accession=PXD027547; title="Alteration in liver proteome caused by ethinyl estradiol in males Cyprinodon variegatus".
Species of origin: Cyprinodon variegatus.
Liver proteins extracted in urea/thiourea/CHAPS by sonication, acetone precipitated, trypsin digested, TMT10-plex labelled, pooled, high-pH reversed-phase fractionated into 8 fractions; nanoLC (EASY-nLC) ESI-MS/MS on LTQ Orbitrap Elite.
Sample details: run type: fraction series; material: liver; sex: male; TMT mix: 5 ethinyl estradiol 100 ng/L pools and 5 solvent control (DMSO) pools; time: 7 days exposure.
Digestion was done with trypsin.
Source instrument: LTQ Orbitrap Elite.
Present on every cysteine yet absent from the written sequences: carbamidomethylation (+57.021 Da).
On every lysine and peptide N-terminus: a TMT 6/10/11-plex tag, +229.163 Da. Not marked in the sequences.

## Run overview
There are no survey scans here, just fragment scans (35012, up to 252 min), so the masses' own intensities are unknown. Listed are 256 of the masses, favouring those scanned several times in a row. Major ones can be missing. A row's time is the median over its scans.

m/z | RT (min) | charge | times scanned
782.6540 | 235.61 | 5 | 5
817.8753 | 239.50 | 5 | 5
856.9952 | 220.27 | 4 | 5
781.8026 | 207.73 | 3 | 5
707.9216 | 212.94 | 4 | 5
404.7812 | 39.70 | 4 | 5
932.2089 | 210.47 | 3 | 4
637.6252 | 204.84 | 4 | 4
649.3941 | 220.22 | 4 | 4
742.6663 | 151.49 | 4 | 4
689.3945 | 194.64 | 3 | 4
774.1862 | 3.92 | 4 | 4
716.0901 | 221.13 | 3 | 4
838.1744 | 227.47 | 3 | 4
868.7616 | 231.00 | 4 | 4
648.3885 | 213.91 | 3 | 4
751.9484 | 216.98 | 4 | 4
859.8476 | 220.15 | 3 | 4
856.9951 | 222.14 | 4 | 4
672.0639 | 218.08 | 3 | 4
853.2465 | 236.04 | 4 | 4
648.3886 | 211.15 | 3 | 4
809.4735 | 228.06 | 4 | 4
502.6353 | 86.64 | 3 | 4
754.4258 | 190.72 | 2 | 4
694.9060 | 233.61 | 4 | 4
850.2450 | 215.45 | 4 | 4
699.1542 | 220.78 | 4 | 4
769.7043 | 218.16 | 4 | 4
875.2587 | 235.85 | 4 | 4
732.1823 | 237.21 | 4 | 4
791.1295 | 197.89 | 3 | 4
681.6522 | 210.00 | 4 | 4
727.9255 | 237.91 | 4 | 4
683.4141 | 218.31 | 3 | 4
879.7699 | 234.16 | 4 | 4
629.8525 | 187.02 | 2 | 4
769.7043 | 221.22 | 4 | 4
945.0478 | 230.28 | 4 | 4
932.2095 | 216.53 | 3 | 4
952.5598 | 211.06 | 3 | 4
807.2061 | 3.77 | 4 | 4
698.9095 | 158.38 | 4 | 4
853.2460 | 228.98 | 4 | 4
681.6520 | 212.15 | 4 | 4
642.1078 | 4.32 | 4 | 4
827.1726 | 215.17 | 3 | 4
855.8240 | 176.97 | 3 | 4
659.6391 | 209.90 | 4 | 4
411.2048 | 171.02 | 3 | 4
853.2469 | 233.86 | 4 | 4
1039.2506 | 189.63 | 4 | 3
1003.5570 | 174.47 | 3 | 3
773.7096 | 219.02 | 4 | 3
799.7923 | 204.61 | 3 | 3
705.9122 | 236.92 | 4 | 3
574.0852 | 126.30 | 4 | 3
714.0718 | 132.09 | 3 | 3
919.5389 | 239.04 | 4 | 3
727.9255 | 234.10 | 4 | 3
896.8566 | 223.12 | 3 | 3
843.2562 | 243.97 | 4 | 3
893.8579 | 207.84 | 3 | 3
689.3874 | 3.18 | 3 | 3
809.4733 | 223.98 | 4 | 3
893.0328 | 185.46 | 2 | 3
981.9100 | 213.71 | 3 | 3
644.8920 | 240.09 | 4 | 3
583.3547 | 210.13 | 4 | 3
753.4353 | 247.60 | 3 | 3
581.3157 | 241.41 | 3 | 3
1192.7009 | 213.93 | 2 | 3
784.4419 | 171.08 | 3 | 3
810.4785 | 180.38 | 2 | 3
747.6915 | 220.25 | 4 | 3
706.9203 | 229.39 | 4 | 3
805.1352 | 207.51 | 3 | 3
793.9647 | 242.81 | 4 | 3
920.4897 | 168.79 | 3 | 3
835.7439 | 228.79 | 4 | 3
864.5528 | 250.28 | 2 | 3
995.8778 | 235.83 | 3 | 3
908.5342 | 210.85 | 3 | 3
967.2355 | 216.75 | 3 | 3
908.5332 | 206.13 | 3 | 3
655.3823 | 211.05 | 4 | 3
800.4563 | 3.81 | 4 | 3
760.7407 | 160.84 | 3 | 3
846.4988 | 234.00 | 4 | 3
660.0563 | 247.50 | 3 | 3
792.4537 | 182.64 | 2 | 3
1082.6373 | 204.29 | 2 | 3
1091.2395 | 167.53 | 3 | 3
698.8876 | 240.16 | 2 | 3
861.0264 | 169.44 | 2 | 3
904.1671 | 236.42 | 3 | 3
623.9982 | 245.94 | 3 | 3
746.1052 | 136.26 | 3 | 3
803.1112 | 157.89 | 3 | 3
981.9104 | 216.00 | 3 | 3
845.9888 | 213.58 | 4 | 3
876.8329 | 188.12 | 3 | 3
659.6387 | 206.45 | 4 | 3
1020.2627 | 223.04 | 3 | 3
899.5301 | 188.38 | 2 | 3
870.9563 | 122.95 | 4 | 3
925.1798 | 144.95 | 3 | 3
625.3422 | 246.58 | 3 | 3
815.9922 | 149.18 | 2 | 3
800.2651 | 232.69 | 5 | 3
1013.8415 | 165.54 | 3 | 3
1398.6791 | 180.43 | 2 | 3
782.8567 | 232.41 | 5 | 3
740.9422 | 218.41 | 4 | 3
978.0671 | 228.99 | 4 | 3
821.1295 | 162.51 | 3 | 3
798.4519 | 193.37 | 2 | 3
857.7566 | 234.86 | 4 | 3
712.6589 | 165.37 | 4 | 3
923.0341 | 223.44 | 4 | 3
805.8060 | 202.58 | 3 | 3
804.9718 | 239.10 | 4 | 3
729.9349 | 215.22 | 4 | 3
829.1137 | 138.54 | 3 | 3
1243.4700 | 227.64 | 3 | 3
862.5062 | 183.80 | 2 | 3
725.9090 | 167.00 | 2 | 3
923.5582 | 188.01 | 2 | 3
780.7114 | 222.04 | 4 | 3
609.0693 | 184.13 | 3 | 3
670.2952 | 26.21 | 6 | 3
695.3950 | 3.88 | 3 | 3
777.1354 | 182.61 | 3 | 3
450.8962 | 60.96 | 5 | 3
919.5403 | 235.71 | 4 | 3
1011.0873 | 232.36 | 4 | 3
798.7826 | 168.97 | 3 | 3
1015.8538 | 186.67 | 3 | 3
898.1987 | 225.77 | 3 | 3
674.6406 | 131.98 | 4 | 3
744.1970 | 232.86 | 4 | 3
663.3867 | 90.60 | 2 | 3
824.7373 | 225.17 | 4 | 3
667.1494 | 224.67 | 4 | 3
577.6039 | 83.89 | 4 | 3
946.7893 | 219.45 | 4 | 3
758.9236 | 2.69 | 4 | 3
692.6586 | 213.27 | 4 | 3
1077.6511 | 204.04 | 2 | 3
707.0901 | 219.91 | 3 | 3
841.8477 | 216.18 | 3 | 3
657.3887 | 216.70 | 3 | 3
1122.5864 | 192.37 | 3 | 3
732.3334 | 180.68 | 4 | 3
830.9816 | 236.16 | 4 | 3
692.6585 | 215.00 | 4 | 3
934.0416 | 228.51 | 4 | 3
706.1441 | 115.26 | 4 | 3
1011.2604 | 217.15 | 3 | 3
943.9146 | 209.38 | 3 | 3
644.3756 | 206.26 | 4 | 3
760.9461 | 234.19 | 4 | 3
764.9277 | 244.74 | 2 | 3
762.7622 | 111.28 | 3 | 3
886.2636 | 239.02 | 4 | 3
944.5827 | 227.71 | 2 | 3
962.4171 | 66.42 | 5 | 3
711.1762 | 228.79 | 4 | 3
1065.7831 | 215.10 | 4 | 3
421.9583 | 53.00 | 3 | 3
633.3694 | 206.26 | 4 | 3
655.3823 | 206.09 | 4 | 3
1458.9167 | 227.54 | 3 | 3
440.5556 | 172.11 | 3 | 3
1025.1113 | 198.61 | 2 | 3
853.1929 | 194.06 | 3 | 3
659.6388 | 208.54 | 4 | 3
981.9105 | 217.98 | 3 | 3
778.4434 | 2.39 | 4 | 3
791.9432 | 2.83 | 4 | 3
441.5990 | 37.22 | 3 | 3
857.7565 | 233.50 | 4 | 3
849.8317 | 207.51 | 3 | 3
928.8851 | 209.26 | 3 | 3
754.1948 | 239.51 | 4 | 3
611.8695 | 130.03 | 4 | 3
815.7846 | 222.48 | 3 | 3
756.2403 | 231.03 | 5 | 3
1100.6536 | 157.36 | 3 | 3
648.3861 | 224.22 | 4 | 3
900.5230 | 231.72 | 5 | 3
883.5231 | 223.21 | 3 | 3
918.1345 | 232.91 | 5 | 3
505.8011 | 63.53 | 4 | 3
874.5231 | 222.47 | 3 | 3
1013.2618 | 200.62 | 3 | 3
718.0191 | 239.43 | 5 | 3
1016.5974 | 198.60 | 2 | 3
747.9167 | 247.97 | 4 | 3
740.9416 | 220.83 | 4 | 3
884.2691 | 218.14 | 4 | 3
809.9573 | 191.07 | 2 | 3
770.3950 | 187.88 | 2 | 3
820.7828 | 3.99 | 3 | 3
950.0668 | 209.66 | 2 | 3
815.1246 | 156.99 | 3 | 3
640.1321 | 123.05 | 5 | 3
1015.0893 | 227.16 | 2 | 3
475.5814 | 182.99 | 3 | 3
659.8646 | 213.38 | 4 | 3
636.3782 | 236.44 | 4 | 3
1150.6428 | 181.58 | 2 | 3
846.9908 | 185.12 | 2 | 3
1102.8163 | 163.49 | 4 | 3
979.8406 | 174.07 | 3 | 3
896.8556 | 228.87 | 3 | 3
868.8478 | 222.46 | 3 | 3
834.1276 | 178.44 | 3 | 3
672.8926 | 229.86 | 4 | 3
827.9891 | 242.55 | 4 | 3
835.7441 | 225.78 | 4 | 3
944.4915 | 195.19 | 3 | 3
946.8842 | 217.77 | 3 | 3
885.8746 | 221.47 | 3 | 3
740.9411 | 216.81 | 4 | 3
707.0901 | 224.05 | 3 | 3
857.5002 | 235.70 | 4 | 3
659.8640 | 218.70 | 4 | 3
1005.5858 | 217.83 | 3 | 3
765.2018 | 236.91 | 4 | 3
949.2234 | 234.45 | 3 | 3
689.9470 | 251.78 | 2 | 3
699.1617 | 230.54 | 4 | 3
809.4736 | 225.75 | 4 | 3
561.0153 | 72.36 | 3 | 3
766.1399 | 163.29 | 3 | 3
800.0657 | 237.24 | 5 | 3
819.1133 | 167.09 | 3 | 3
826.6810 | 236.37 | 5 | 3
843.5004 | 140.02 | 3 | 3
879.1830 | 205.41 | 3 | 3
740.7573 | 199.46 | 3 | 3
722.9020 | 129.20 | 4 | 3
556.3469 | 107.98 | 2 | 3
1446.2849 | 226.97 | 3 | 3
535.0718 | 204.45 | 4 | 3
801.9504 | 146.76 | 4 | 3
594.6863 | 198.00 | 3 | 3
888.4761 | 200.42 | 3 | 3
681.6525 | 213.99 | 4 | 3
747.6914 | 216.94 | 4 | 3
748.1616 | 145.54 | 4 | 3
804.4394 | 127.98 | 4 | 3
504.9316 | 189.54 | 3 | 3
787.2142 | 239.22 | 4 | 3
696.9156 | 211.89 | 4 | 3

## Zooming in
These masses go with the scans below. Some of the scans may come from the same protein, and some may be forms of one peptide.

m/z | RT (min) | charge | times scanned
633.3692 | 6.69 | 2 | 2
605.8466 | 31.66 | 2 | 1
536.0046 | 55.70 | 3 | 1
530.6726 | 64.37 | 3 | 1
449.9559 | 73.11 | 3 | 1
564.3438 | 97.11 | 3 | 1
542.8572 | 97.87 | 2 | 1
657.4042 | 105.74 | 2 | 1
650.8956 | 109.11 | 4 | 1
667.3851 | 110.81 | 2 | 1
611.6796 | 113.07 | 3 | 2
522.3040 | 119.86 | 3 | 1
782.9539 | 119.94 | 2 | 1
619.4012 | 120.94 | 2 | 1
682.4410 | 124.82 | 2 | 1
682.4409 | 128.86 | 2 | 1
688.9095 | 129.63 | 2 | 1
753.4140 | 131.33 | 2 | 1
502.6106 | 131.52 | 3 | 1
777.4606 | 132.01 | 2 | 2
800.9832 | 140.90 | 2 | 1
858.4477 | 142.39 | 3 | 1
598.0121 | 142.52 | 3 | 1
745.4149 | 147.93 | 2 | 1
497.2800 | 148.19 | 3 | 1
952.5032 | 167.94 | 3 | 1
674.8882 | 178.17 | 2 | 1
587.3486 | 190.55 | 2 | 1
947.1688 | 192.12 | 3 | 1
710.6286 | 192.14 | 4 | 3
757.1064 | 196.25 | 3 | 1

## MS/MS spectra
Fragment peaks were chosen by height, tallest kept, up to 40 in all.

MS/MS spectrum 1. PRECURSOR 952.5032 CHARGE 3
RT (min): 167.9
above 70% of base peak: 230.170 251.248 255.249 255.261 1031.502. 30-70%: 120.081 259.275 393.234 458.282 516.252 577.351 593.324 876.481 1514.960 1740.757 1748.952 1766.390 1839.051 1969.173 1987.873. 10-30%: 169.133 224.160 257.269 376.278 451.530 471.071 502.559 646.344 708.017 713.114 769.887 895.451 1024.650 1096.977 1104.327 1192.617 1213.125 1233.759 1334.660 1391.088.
What each peak is:
mz,ion
376.28,y1 +K
593.32,y3 +GC
458.28,b2 +VE
1031.50,b8
1334.66,b11 +VFG
876.48,y6-CH4SO
120.08,imm(F)
230.17,tag ion
Possible identities:
- VEPGSTCAVFGLGAVGLATVM[+15.9949]GCK | about even, 60%
Source protein: Alcohol dehydrogenase 1-like (A0A3Q2GMJ4), if the peptide is right

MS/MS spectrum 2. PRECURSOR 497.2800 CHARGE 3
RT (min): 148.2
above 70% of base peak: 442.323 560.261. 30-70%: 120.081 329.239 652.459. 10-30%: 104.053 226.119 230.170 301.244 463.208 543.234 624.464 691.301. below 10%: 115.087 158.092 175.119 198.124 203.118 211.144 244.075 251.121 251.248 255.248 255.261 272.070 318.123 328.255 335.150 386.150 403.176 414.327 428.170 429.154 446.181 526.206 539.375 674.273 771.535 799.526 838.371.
What each peak is:
mz,ion
175.12,y1 +R
335.15,y2 +C
463.21,y3 +Q
560.26,y4 +P
691.30,y5 +M
838.37,y6 +F
329.24,b1 +V
442.32,b2 +I
539.38,b3 +P
652.46,b4 +L
799.53,b5 +F
158.09,y1-NH3
318.12,y2-NH3
446.18,y3-NH3
543.23,y4-NH3
674.27,y5-NH3
301.24,a1
414.33,a2
624.46,a4
771.54,a5
198.12,internal PQ-CO
211.14,internal IP
226.12,internal PQ
386.15,internal PQC
104.05,imm(M)
120.08,imm(F)
230.17,tag ion
Possible identities:
- VIPLFMPQCR | almost certain, 99%
Source protein: Alcohol dehydrogenase 1-like (A0A3Q2GMJ4)

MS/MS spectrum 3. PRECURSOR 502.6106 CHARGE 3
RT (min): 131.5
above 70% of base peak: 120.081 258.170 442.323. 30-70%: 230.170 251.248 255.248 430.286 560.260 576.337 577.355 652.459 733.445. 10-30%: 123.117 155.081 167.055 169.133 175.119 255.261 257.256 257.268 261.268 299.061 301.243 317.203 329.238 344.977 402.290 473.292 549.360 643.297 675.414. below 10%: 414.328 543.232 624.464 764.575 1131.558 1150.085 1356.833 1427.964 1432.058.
Relative to scan 2, this peptide measures about 15.99 Da heavier. Shared peaks include that scan's b1, b2, b4, y1 and y4.
What each peak is:
mz,ion
175.12,y1 +R
560.26,y4 +PQC
329.24,b1 +V
442.32,b2 +I
652.46,b4 +PL
543.23,y4-NH3
643.30,y5-CH4SO
301.24,a1
414.33,a2
624.46,a4
120.08,imm(F)
230.17,tag ion
Possible identities:
- VIPLFM[+15.9949]PQCR | almost certain, 99%
Source protein: Alcohol dehydrogenase 1-like (A0A3Q2GMJ4)

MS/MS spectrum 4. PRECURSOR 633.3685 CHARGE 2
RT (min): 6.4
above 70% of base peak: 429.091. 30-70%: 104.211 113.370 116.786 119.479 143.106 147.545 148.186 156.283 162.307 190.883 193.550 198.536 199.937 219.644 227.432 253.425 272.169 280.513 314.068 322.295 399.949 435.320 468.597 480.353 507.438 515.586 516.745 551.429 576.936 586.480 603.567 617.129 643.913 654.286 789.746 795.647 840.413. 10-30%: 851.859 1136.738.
What each peak is: none
Possible identities: unassigned

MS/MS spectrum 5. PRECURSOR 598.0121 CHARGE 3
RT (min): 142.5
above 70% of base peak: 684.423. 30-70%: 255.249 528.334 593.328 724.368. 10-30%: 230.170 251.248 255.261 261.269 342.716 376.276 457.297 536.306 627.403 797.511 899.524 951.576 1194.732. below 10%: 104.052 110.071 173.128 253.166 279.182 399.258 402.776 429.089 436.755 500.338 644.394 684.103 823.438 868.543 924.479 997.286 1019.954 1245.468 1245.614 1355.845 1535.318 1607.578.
What each peak is:
mz,ion
376.28,y1 +K
536.31,y2 +C
593.33,y3 +G
724.37,y4 +M
823.44,y5 +V
924.48,y6 +T
457.30,b3 +GLG
528.33,b4 +A
627.40,b5 +V
684.42,b6 +G
797.51,b7 +L
868.54,b8 +A
951.58,b9-H2O
500.34,a4
104.05,imm(M)
230.17,tag ion
Possible identities:
- GLGAVGLATVMGCK | almost certain, 99%
Source protein: Alcohol dehydrogenase 1-like (A0A3Q2GMJ4)

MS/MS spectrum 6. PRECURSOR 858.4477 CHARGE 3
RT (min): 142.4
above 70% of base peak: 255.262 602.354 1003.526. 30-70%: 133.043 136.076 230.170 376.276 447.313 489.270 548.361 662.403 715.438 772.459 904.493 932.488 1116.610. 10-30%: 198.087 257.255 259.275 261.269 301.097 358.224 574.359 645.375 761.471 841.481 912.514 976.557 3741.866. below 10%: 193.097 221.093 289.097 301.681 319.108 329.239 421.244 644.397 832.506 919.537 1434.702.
What each peak is:
mz,ion
376.28,y1 +K
447.31,y2 +A
548.36,y3 +T
662.40,y4 +N
761.47,y5 +V
832.51,y6 +A
919.54,y7 +S
976.56,y8 +G
329.24,b1 +V
489.27,b2 +C
602.35,b3 +L
715.44,b4 +I
772.46,b5 +G
932.49,b6 +C
1003.53,b7 +A
1116.61,b8 +I
1434.70,b11 +CTG
644.40,y4-H2O
645.38,y4-NH3
574.36,a3
904.49,a6
193.10,internal GY-CO
221.09,internal GY
289.10,internal GCA
301.10,internal CTG-H2O
319.11,internal CTG
133.04,imm(C(cam))
136.08,imm(Y)
230.17,tag ion
Possible identities:
- VCLIGCAICTGYGSAVNTAK | almost certain, 99%
Source protein: Alcohol dehydrogenase 1-like (A0A3Q2GMJ4)

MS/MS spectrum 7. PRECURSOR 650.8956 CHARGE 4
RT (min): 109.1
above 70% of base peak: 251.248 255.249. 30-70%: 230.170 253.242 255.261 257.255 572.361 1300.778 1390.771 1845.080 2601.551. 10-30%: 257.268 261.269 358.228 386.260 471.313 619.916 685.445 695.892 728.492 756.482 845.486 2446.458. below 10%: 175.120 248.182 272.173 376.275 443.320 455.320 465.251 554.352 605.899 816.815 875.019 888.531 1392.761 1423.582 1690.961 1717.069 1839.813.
What each peak is:
mz,ion
175.12,y1 +R
272.17,y2 +P
728.49,y4 +VK
888.53,y5 +C
1390.77,y9
695.89,y9²⁺
1845.08,y11 +PK
358.23,b2 +AG
471.31,b3 +I
572.36,b4 +T
685.45,b5 +L
756.48,b6 +A
605.90,b8²⁺ +PK
554.35,b4-H2O
443.32,a3
1300.78,prec²⁺
230.17,tag ion
Possible identities:
- AGITLAPKPYEICVKPR | almost certain, 99%
Source protein: Cytochrome P450 2J6-like (A0A3Q2FF88)

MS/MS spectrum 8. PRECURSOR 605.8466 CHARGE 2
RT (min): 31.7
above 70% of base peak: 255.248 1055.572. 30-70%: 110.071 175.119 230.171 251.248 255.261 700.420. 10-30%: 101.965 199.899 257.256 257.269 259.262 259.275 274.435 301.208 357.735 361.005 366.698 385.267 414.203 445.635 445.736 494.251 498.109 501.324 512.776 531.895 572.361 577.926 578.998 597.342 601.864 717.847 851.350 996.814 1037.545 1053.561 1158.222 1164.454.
What each peak is:
mz,ion
175.12,y1 +R
301.21,b1 +A
501.32,b3 +LS
572.36,b4 +A
700.42,b5 +Q
494.25,y4-NH3
110.07,imm(H)
230.17,tag ion
Possible identities:
- ALSAQHQAR | almost certain, 98%
Source protein: Endoplasmic reticulum chaperone BIP (A0A3Q2EDD4)

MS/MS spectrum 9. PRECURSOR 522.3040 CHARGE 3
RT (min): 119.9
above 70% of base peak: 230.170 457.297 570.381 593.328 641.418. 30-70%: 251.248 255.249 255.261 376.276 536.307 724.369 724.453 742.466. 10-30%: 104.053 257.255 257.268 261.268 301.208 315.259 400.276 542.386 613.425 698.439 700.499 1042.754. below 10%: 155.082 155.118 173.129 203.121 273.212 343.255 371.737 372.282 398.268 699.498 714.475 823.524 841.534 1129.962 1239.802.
Relative to scan 5, this peptide measures about 227.12 Da lighter. Recurring here: scan 5's y1, y2, y3 and y4. Shifted by that mass: that scan's b4 to 301.21 (b1 here), b5 to 400.28 (b2 here), b6 to 457.30 (b3 here), b7 to 570.38 (b4 here), b8 to 641.42 (b5 here).
What each peak is:
mz,ion
376.28,y1 +K
536.31,y2 +C
593.33,y3 +G
724.37,y4 +M
301.21,b1 +A
400.28,b2 +V
457.30,b3 +G
570.38,b4 +L
641.42,b5 +A
742.47,b6 +T
841.53,b7 +V
724.45,b6-H2O
823.52,b7-H2O
273.21,a1
372.28,a2
542.39,a4
613.43,a5
714.48,a6
104.05,imm(M)
230.17,tag ion
Possible identities:
- AVGLATVMGCK | almost certain, 99%
Source protein: Alcohol dehydrogenase 1-like (A0A3Q2GMJ4)

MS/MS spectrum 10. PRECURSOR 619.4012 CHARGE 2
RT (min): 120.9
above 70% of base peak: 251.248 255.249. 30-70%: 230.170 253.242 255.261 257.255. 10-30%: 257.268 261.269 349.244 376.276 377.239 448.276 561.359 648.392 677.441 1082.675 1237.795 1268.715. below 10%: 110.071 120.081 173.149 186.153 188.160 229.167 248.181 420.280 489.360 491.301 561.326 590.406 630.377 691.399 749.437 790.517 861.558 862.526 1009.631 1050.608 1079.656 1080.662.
What each peak is:
mz,ion
376.28,y1 +K
489.36,y2 +L
590.41,y3 +T
677.44,y4 +S
790.52,y5 +L
861.56,y6 +A
377.24,b1 +F
448.28,b2 +A
561.36,b3 +L
648.39,b4 +S
749.44,b5 +T
862.53,b6 +L
630.38,b4-H2O
349.24,a1
420.28,a2
1237.80,prec
120.08,imm(F)
230.17,tag ion
Possible identities:
- FALSTLK | almost certain, 99%
Source protein: Cytochrome P450 2J6-like (A0A3Q2FF88)

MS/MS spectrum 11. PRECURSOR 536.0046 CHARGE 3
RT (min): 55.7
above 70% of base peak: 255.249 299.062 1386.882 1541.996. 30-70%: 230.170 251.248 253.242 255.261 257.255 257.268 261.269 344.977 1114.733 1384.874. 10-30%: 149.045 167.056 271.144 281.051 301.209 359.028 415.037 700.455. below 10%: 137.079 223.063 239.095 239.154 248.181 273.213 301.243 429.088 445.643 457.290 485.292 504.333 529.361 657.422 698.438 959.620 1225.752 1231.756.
What each peak is:
mz,ion
504.33,y2 +QK
700.46,y4 +PV
529.36,y5²⁺ +K
301.21,b1 +A
485.29,b3-CH4SO
273.21,a1
230.17,tag ion
Possible identities:
- ATM[+15.9949]KPVQK | highly likely, 90%
Source protein: Endoplasmic reticulum chaperone BIP (A0A3Q2EDD4)

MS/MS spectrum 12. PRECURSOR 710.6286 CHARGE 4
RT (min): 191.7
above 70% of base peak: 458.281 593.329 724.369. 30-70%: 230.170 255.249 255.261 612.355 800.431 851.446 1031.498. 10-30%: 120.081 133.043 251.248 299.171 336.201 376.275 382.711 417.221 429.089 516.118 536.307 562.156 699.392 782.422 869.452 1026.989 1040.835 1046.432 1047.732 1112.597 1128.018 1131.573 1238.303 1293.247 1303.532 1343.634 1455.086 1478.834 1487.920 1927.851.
Against scan 5, this peptide measures about 1047.47 Da heavier. The peaks in common include that scan's y1, y2, y3 and y4.
What each peak is:
mz,ion
376.28,y1 +K
536.31,y2 +C
593.33,y3 +G
724.37,y4 +M
458.28,b2 +VE
612.36,b4 +PG
699.39,b5 +S
800.43,b6 +T
1031.50,b8 +CA
782.42,b6-H2O
299.17,internal GLGA
120.08,imm(F)
133.04,imm(C(cam))
230.17,tag ion
Possible identities:
- VEPGSTCAVFGLGAVGLATVMGCK | highly likely, 90%
Source protein: Alcohol dehydrogenase 1-like (A0A3Q2GMJ4)

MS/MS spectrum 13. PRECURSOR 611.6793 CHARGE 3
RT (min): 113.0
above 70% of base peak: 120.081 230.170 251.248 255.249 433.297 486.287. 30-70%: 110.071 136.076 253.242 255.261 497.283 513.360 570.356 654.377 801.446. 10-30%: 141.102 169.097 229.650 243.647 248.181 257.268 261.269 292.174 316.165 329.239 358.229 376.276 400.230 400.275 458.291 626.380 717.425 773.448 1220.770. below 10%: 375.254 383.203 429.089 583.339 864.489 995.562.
What each peak is:
mz,ion
376.28,y1 +K
433.30,y2 +G
570.36,y3 +H
717.43,y4 +F
864.49,y5 +F
358.23,b1 +Q
486.29,b2 +Q
583.34,b3 +P
654.38,b4 +A
801.45,b5 +F
458.29,a2
626.38,a4
773.45,a5
141.10,internal PA-CO
169.10,internal PA
316.17,internal PAF
110.07,imm(H)
120.08,imm(F)
230.17,tag ion
Possible identities:
- QQPAFPAFFHGK | almost certain, 99%
Source protein: Beta-galactosidase (A0A3Q2DDQ5)

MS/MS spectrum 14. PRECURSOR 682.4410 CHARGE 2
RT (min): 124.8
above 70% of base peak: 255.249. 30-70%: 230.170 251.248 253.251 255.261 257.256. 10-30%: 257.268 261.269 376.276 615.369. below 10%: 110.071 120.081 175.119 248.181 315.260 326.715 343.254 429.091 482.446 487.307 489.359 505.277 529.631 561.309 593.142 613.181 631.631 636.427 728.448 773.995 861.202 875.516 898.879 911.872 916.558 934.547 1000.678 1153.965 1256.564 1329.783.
What each peak is:
mz,ion
376.28,y1 +K
489.36,y2 +I
636.43,y3 +F
343.25,b1 +L
487.31,b3 +GS
615.37,b4 +Q
728.45,b5 +L
875.52,b6 +F
315.26,a1
120.08,imm(F)
230.17,tag ion
Possible identities:
- LGSQLFIK | highly likely, 85%
Source protein: Tight junction protein 2a (zona occludens 2) (A0A3Q2CT15)

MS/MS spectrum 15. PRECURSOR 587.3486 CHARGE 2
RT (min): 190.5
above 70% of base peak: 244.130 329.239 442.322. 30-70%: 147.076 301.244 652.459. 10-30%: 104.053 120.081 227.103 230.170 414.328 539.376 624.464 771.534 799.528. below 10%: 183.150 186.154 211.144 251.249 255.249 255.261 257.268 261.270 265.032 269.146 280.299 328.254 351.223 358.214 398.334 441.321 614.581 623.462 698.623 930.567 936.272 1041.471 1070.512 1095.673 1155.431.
Compared with scan 2, the neutral mass is about 316.14 Da lighter. Recurring here: scan 2's b1, b2, b3, b4 and b5. Moved by the same mass: that scan's y3 to 147.08 (y1 here), y4 to 244.13 (y2 here).
What each peak is:
mz,ion
147.08,y1 +Q
244.13,y2 +P
329.24,b1 +V
442.32,b2 +I
539.38,b3 +P
652.46,b4 +L
799.53,b5 +F
930.57,b6 +M
227.10,y2-NH3
301.24,a1
414.33,a2
624.46,a4
771.53,a5
183.15,internal IP-CO
211.14,internal IP
358.21,internal PLF
104.05,imm(M)
120.08,imm(F)
230.17,tag ion
Possible identities:
- VIPLFMPQ | almost certain, 99%
Source protein: Alcohol dehydrogenase 1-like (A0A3Q2GMJ4)

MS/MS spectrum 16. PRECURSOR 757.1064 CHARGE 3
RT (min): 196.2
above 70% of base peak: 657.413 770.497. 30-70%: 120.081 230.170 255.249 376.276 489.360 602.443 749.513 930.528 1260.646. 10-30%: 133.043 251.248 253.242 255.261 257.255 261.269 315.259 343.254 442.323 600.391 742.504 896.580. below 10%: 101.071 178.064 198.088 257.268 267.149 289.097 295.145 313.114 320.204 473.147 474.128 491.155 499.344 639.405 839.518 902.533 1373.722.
What each peak is:
mz,ion
376.28,y1 +K
489.36,y2 +L
602.44,y3 +L
749.51,y4 +F
896.58,y5 +F
343.25,b1 +I
442.32,b2 +V
499.34,b3 +G
600.39,b4 +T
657.41,b5 +G
770.50,b6 +L
930.53,b7 +C
1260.65,b10 +QSD
1373.72,b11 +L
639.41,b5-H2O
315.26,a1
742.50,a6
902.53,a7
267.15,internal FF-CO
289.10,internal CQ
295.15,internal FF
491.16,internal CQSD
101.07,imm(Q)
120.08,imm(F)
133.04,imm(C(cam))
230.17,tag ion
Possible identities:
- IVGTGLCQSDLFFLLK | almost certain, 99%
Source protein: Alcohol dehydrogenase 1-like (A0A3Q2GMJ4)

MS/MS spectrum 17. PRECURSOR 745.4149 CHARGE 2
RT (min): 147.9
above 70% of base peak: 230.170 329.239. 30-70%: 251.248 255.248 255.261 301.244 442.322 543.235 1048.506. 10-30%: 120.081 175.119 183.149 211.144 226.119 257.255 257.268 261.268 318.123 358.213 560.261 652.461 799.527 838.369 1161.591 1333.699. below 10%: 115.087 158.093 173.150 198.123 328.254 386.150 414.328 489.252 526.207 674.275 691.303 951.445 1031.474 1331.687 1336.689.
The same neutral mass as scan 2, at another charge and at about the same time. Recurring here: scan 2's b1, b2, b4, b5, y1, y4, y5 and y6.
What each peak is:
mz,ion
175.12,y1 +R
560.26,y4 +PQC
691.30,y5 +M
838.37,y6 +F
951.45,y7 +L
1048.51,y8 +P
1161.59,y9 +I
329.24,b1 +V
442.32,b2 +I
652.46,b4 +PL
799.53,b5 +F
158.09,y1-NH3
318.12,y2-NH3
543.24,y4-NH3
674.28,y5-NH3
1031.47,y8-NH3
301.24,a1
414.33,a2
183.15,internal IP-CO
198.12,internal PQ-CO
211.14,internal IP
226.12,internal PQ
358.21,internal PLF
386.15,internal PQC
489.25,internal PLFM
120.08,imm(F)
230.17,tag ion
Possible identities:
- VIPLFMPQCR | almost certain, 99%
Source protein: Alcohol dehydrogenase 1-like (A0A3Q2GMJ4)

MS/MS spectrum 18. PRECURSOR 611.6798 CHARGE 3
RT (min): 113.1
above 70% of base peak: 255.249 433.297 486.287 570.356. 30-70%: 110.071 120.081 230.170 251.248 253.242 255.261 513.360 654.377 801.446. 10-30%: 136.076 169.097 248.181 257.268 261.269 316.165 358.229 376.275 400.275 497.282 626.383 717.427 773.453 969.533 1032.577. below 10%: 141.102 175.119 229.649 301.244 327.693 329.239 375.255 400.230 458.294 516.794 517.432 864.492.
The same precursor as scan 13 and at about the same time. The peaks in common include scan 13's b2, b4, b5, y1, y2, y3, y4 and y5.
What each peak is:
mz,ion
376.28,y1 +K
433.30,y2 +G
570.36,y3 +H
717.43,y4 +F
864.49,y5 +F
1032.58,y7 +PA
516.79,y7²⁺
358.23,b1 +Q
486.29,b2 +Q
654.38,b4 +PA
801.45,b5 +F
969.53,b7 +PA
458.29,a2
626.38,a4
773.45,a5
141.10,internal PA-CO
169.10,internal PA
316.17,internal PAF
110.07,imm(H)
120.08,imm(F)
230.17,tag ion
Possible identities:
- QQPAFPAFFHGK | almost certain, 99%
Source protein: Beta-galactosidase (A0A3Q2DDQ5)

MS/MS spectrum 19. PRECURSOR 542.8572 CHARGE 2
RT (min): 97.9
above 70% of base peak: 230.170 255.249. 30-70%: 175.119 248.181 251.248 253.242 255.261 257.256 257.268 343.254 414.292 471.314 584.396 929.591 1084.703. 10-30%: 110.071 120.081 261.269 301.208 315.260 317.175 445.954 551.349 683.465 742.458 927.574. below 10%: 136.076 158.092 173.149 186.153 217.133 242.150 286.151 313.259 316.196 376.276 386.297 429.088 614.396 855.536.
What each peak is:
mz,ion
175.12,y1 +R
614.40,y5
742.46,y6 +Q
343.25,b1 +L
471.31,b2 +Q
584.40,b3 +L
683.47,b4 +V
158.09,y1-NH3
286.15,y2-NH3
315.26,a1
1084.70,prec
230.17,tag ion
Possible identities:
- LQLVVQR | almost certain, 98%
Source protein: Tight junction protein 2a (zona occludens 2) (A0A3Q2CT15)

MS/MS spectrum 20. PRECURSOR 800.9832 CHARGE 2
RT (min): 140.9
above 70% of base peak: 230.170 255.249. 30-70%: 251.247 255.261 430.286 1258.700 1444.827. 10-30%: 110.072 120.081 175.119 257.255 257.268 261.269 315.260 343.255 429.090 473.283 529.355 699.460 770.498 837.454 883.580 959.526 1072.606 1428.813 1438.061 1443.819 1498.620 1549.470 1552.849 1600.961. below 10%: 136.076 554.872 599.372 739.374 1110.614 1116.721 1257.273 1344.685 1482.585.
What each peak is:
mz,ion
175.12,y1 +R
959.53,y9
1072.61,y10 +L
1258.70,y12 +SV
343.26,b1 +L
430.29,b2 +S
529.36,b3 +V
699.46,b5 +LG
770.50,b6 +A
883.58,b7 +I
315.26,a1
1600.96,prec
230.17,tag ion
Possible identities:
- LSVLGAITSVQQR | almost certain, 99%
Source protein: Eukaryotic peptide chain release factor subunit 1 (A0A3Q2E1M5)

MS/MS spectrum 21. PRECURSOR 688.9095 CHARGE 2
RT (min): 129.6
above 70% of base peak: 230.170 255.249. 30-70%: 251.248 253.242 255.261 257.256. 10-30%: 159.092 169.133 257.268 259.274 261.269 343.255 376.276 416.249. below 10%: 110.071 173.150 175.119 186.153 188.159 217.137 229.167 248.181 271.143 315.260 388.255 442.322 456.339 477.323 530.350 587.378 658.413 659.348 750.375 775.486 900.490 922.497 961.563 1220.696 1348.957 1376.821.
What each peak is:
mz,ion
376.28,y1 +K
477.32,y2 +T
775.49,y5 +GLQ
961.56,y6 +W
416.25,b1 +W
659.35,b3 +WG
900.49,b5 +LQ
388.26,a1
159.09,imm(W)
230.17,tag ion
Possible identities:
- WWGLQTK | highly likely, 90%
Source protein: Phosphatidylinositol transfer protein beta isoform (A0A3Q2DGJ6)

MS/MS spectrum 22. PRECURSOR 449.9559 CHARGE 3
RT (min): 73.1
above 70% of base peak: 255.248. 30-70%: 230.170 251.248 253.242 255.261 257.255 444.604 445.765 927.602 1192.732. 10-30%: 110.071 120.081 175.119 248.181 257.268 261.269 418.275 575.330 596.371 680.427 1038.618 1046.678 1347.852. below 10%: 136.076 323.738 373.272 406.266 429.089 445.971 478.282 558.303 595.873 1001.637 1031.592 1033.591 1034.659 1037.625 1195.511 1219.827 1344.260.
What each peak is:
mz,ion
175.12,y1 +R
478.28,y4 +GFV
575.33,y5 +P
927.60,b5
558.30,y5-NH3
1347.85,prec
120.08,imm(F)
230.17,tag ion
Possible identities:
- SKVPGFVR | highly likely, 90%
Source protein: Phosphatidylinositol transfer protein beta isoform (A0A3Q2DGJ6)

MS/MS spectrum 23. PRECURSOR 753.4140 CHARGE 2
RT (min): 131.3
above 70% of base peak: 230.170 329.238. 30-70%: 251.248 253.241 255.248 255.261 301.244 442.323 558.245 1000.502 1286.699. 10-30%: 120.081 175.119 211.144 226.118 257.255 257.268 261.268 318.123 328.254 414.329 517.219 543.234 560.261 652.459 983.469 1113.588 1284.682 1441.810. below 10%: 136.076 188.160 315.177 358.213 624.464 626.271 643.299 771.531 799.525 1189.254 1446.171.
Same neutral mass as scan 3, at another charge and at about the same time. Recurring here: scan 3's b1, b2, b4, y1 and y4.
What each peak is:
mz,ion
175.12,y1 +R
560.26,y4 +PQC
329.24,b1 +V
442.32,b2 +I
652.46,b4 +PL
799.53,b5 +F
318.12,y2-NH3
543.23,y4-NH3
643.30,y5-CH4SO
1000.50,y8-CH4SO
1113.59,y9-CH4SO
301.24,a1
414.33,a2
624.46,a4
771.53,a5
358.21,internal PLF
120.08,imm(F)
230.17,tag ion
Possible identities:
- VIPLFM[+15.9949]PQCR | almost certain, 99%
Source protein: Alcohol dehydrogenase 1-like (A0A3Q2GMJ4)

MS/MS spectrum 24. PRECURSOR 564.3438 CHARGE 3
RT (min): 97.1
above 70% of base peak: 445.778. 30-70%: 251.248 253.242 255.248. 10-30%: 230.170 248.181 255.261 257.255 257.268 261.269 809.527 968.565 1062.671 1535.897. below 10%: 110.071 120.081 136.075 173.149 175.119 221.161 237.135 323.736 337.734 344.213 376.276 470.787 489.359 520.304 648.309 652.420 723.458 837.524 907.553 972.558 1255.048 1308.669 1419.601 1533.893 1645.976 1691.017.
What each peak is:
mz,ion
376.28,y1 +K
489.36,y2 +I
652.42,y3 +Y
723.46,y4 +A
337.73,b2²⁺ +KS
837.52,b3 +Y
968.57,b4 +M
520.30,b5²⁺ +A
809.53,a3
1691.02,prec
136.08,imm(Y)
230.17,tag ion
Possible identities:
- KSYMAYIK | highly likely, 90%
Source protein: Translationally-controlled tumor protein homolog (A0A3Q2D464)

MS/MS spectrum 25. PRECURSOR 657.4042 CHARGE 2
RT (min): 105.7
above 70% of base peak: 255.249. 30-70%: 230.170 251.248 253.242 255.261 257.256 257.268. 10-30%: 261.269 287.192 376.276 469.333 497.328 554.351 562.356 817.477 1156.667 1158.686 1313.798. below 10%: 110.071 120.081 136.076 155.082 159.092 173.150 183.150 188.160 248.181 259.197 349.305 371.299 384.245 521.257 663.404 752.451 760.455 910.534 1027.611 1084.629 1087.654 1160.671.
What each peak is:
mz,ion
376.28,y1 +K
562.36,y2 +W
663.40,y3 +T
760.46,y4 +P
817.48,y5 +G
1027.61,y7 +PL
287.19,b1 +G
384.25,b2 +P
497.33,b3 +L
554.35,b4 +G
752.45,b6 +PT
259.20,a1
469.33,a3
1313.80,prec
159.09,imm(W)
230.17,tag ion
Possible identities:
- GPLGPTWK | almost certain, 99%
Source protein: Phosphatidylinositol transfer protein beta isoform (A0A3Q2DGJ6)

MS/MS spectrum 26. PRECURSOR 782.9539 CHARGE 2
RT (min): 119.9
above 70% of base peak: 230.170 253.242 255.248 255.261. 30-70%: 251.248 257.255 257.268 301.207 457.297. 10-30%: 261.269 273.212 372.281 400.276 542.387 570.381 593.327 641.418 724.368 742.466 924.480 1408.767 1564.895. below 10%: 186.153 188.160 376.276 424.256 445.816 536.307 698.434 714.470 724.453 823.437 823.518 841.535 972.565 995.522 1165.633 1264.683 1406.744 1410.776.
The same neutral mass as scan 9, at another charge and at about the same time. Shared peaks include scan 9's b4, b5, b6, b7, y1, y2, y3 and y4.
What each peak is:
mz,ion
376.28,y1 +K
536.31,y2 +C
593.33,y3 +G
724.37,y4 +M
823.44,y5 +V
924.48,y6 +T
995.52,y7 +A
1165.63,y9 +GL
301.21,b1 +A
400.28,b2 +V
457.30,b3 +G
570.38,b4 +L
641.42,b5 +A
742.47,b6 +T
841.54,b7 +V
724.45,b6-H2O
823.52,b7-H2O
273.21,a1
372.28,a2
542.39,a4
714.47,a6
1564.90,prec
230.17,tag ion
Possible identities:
- AVGLATVMGCK | almost certain, 99%
Source protein: Alcohol dehydrogenase 1-like (A0A3Q2GMJ4)

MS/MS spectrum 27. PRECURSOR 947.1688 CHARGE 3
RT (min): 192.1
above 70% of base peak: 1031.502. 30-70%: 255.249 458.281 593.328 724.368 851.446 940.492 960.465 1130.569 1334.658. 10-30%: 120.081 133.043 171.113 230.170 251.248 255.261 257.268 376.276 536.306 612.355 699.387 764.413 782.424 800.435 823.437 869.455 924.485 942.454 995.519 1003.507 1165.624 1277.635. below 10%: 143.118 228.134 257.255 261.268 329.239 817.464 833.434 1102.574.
Same neutral mass as scan 12, at another charge and at about the same time. Shared peaks include that scan's b4, b5, b6, b8, y1, y2, y3 and y4.
What each peak is:
mz,ion
376.28,y1 +K
536.31,y2 +C
593.33,y3 +G
724.37,y4 +M
823.44,y5 +V
924.49,y6 +T
995.52,y7 +A
1165.62,y9 +GL
329.24,b1 +V
458.28,b2 +E
612.36,b4 +PG
699.39,b5 +S
800.44,b6 +T
960.47,b7 +C
1031.50,b8 +A
1130.57,b9 +V
1277.64,b10 +F
1334.66,b11 +G
782.42,b6-H2O
942.45,b7-H2O
1003.51,a8
1102.57,a9
143.12,internal AV-CO
171.11,internal AV
228.13,internal GLG
120.08,imm(F)
133.04,imm(C(cam))
230.17,tag ion
Possible identities:
- VEPGSTCAVFGLGAVGLATVMGCK | almost certain, 99%
Source protein: Alcohol dehydrogenase 1-like (A0A3Q2GMJ4)

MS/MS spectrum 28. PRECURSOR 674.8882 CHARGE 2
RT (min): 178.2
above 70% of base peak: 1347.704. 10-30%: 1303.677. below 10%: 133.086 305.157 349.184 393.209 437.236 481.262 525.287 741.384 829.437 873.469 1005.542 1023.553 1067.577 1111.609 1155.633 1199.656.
What each peak is: none
Possible identities: unknown

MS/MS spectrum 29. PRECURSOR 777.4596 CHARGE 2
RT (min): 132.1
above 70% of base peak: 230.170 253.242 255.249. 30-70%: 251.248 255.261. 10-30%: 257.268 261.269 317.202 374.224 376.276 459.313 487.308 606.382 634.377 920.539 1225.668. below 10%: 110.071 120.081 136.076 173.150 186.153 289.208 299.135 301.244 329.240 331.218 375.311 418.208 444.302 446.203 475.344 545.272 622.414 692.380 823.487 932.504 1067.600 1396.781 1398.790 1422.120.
What each peak is:
mz,ion
376.28,y1 +K
475.34,y2 +V
622.41,y3 +F
823.49,y5 +SN
920.54,y6 +P
1067.60,y7 +F
317.20,b1 +S
374.22,b2 +G
487.31,b3 +L
634.38,b4 +F
932.50,b7 +PSN
289.21,a1
459.31,a3
606.38,a4
299.14,internal PSN
446.20,internal FPSN
545.27,internal PSNFV
120.08,imm(F)
230.17,tag ion
Possible identities:
- SGLFPSNFVK | almost certain, 99%
Source protein: Osteoclast-stimulating factor 1 (A0A3Q2DPF4)

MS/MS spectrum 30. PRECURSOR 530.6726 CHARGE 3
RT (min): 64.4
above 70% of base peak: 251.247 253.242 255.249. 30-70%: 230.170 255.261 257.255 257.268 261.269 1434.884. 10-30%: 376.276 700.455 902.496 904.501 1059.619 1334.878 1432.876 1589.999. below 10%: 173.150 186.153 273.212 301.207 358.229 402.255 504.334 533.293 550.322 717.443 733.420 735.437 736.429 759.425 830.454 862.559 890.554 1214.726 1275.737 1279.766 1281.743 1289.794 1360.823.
Compared with scan 11, the neutral mass is about 16.00 Da lighter. Shared peaks include scan 11's b1, y2 and y4.
What each peak is:
mz,ion
376.28,y1 +K
504.33,y2 +Q
700.46,y4 +PV
1289.79,y7 +TMK
301.21,b1 +A
402.26,b2 +T
533.29,b3 +M
890.55,b4 +K
1214.73,b7 +PVQ
273.21,a1
862.56,a4
1590.00,prec
230.17,tag ion
Possible identities:
- ATMKPVQK | highly likely, 90%
Source protein: Endoplasmic reticulum chaperone BIP (A0A3Q2EDD4)

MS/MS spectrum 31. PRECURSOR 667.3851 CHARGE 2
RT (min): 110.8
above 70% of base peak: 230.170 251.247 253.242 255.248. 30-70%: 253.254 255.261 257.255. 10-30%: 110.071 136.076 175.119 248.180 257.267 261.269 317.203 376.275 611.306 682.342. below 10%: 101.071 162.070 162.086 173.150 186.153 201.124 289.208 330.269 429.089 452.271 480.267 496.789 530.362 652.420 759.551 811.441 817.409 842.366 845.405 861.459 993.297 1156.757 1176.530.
Against scan 24, the neutral mass is about 357.25 Da lighter. The peaks in common include scan 24's y1 and y3. Moved by the same mass: scan 24's b3 to 480.27 (b2 here), b4 to 611.31 (b3 here).
What each peak is:
mz,ion
376.28,y1 +K
652.42,y3 +YI
317.20,b1 +S
480.27,b2 +Y
611.31,b3 +M
682.34,b4 +A
845.41,b5 +Y
289.21,a1
452.27,a2
817.41,a5
136.08,imm(Y)
230.17,tag ion
Possible identities:
- SYMAYIK | highly likely, 90%
Source protein: Translationally-controlled tumor protein homolog (A0A3Q2D464)

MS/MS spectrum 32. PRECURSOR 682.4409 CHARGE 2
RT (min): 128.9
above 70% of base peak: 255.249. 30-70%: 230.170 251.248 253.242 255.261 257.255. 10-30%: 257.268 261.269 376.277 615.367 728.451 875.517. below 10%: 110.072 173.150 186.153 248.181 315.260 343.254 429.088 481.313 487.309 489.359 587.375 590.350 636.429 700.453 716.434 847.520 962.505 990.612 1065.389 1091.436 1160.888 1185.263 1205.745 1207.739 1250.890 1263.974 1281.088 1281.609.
Same precursor as scan 14, but 4 min later. The peaks in common include scan 14's b1, b3, b4, b5, b6, y1, y2 and y3.
What each peak is:
mz,ion
376.28,y1 +K
489.36,y2 +I
636.43,y3 +F
343.25,b1 +L
487.31,b3 +GS
615.37,b4 +Q
728.45,b5 +L
875.52,b6 +F
315.26,a1
587.38,a4
700.45,a5
847.52,a6
230.17,tag ion
Possible identities:
- LGSQLFIK | highly likely, 95%
Source protein: Tight junction protein 2a (zona occludens 2) (A0A3Q2CT15)

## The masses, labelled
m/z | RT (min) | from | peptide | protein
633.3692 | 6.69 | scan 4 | no label | -
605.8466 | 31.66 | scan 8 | ALSAQHQAR | Endoplasmic reticulum chaperone BIP (A0A3Q2EDD4)
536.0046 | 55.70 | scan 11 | ATM[+15.9949]KPVQK | Endoplasmic reticulum chaperone BIP (A0A3Q2EDD4)
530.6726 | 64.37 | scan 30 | ATMKPVQK | Endoplasmic reticulum chaperone BIP (A0A3Q2EDD4)
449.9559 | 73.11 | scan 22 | SKVPGFVR | Phosphatidylinositol transfer protein beta isoform (A0A3Q2DGJ6)
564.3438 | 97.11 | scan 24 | KSYMAYIK | Translationally-controlled tumor protein homolog (A0A3Q2D464)
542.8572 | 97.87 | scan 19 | LQLVVQR | Tight junction protein 2a (zona occludens 2) (A0A3Q2CT15)
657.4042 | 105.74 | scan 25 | GPLGPTWK | Phosphatidylinositol transfer protein beta isoform (A0A3Q2DGJ6)
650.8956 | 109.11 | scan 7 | AGITLAPKPYEICVKPR | Cytochrome P450 2J6-like (A0A3Q2FF88)
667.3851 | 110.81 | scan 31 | SYMAYIK | Translationally-controlled tumor protein homolog (A0A3Q2D464)
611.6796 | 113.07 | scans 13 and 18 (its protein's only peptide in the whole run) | QQPAFPAFFHGK | Beta-galactosidase (A0A3Q2DDQ5) (rests on one peptide)
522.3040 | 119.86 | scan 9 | AVGLATVMGCK | Alcohol dehydrogenase 1-like (A0A3Q2GMJ4)
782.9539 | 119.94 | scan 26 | AVGLATVMGCK | Alcohol dehydrogenase 1-like (A0A3Q2GMJ4)
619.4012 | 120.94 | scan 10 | FALSTLK | Cytochrome P450 2J6-like (A0A3Q2FF88)
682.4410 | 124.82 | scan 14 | LGSQLFIK | Tight junction protein 2a (zona occludens 2) (A0A3Q2CT15)
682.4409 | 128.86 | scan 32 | LGSQLFIK | Tight junction protein 2a (zona occludens 2) (A0A3Q2CT15)
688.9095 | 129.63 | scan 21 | WWGLQTK | Phosphatidylinositol transfer protein beta isoform (A0A3Q2DGJ6)
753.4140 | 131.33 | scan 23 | VIPLFM[+15.9949]PQCR | Alcohol dehydrogenase 1-like (A0A3Q2GMJ4)
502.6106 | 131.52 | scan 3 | VIPLFM[+15.9949]PQCR | Alcohol dehydrogenase 1-like (A0A3Q2GMJ4)
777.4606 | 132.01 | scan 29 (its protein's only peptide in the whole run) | SGLFPSNFVK | Osteoclast-stimulating factor 1 (A0A3Q2DPF4) (rests on one peptide)
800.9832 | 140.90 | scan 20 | LSVLGAITSVQQR | Eukaryotic peptide chain release factor subunit 1 (A0A3Q2E1M5)
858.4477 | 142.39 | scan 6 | VCLIGCAICTGYGSAVNTAK | Alcohol dehydrogenase 1-like (A0A3Q2GMJ4)
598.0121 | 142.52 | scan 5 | GLGAVGLATVMGCK | Alcohol dehydrogenase 1-like (A0A3Q2GMJ4)
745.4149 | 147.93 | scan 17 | VIPLFMPQCR | Alcohol dehydrogenase 1-like (A0A3Q2GMJ4)
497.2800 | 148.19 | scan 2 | VIPLFMPQCR | Alcohol dehydrogenase 1-like (A0A3Q2GMJ4)
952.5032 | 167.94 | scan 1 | VEPGSTCAVFGLGAVGLATVM[+15.9949]GCK (uncertain) | Alcohol dehydrogenase 1-like (A0A3Q2GMJ4), if the peptide is right
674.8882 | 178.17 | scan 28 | no label | -
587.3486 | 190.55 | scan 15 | VIPLFMPQ | Alcohol dehydrogenase 1-like (A0A3Q2GMJ4)
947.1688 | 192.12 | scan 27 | VEPGSTCAVFGLGAVGLATVMGCK | Alcohol dehydrogenase 1-like (A0A3Q2GMJ4)
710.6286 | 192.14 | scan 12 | VEPGSTCAVFGLGAVGLATVMGCK | Alcohol dehydrogenase 1-like (A0A3Q2GMJ4)
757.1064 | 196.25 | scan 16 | IVGTGLCQSDLFFLLK | Alcohol dehydrogenase 1-like (A0A3Q2GMJ4)

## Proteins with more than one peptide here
- Scans 2, 3, 5, 6, 9, 12, 15, 16, 17, 23, 26 and 27: 7 peptides of Alcohol dehydrogenase 1-like (A0A3Q2GMJ4). These scans cover residues 41-56, 91-100 and 170-213 of its 348 residues. Scan 1 may belong here too.
- Scans 7 and 10: 2 peptides of Cytochrome P450 2J6-like (A0A3Q2FF88). These scans cover residues 138-144 and 485-501 of its 501 residues.
- Scans 8, 11 and 30: 2 peptides of Endoplasmic reticulum chaperone BIP (A0A3Q2EDD4). These scans cover residues 296-304 and 335-342 of its 652 residues.
- Scans 14, 19 and 32: 2 peptides of Tight junction protein 2a (zona occludens 2) (A0A3Q2CT15). These scans cover residues 414-421 and 468-474 of its 1271 residues.
- Scans 21, 22 and 25: 3 peptides of Phosphatidylinositol transfer protein beta isoform (A0A3Q2DGJ6). These scans cover residues 66-73, 177-184 and 208-214 of its 277 residues.
- Scans 24 and 31: 2 peptides of Translationally-controlled tumor protein homolog (A0A3Q2D464). These scans cover residues 84-91 of its 170 residues.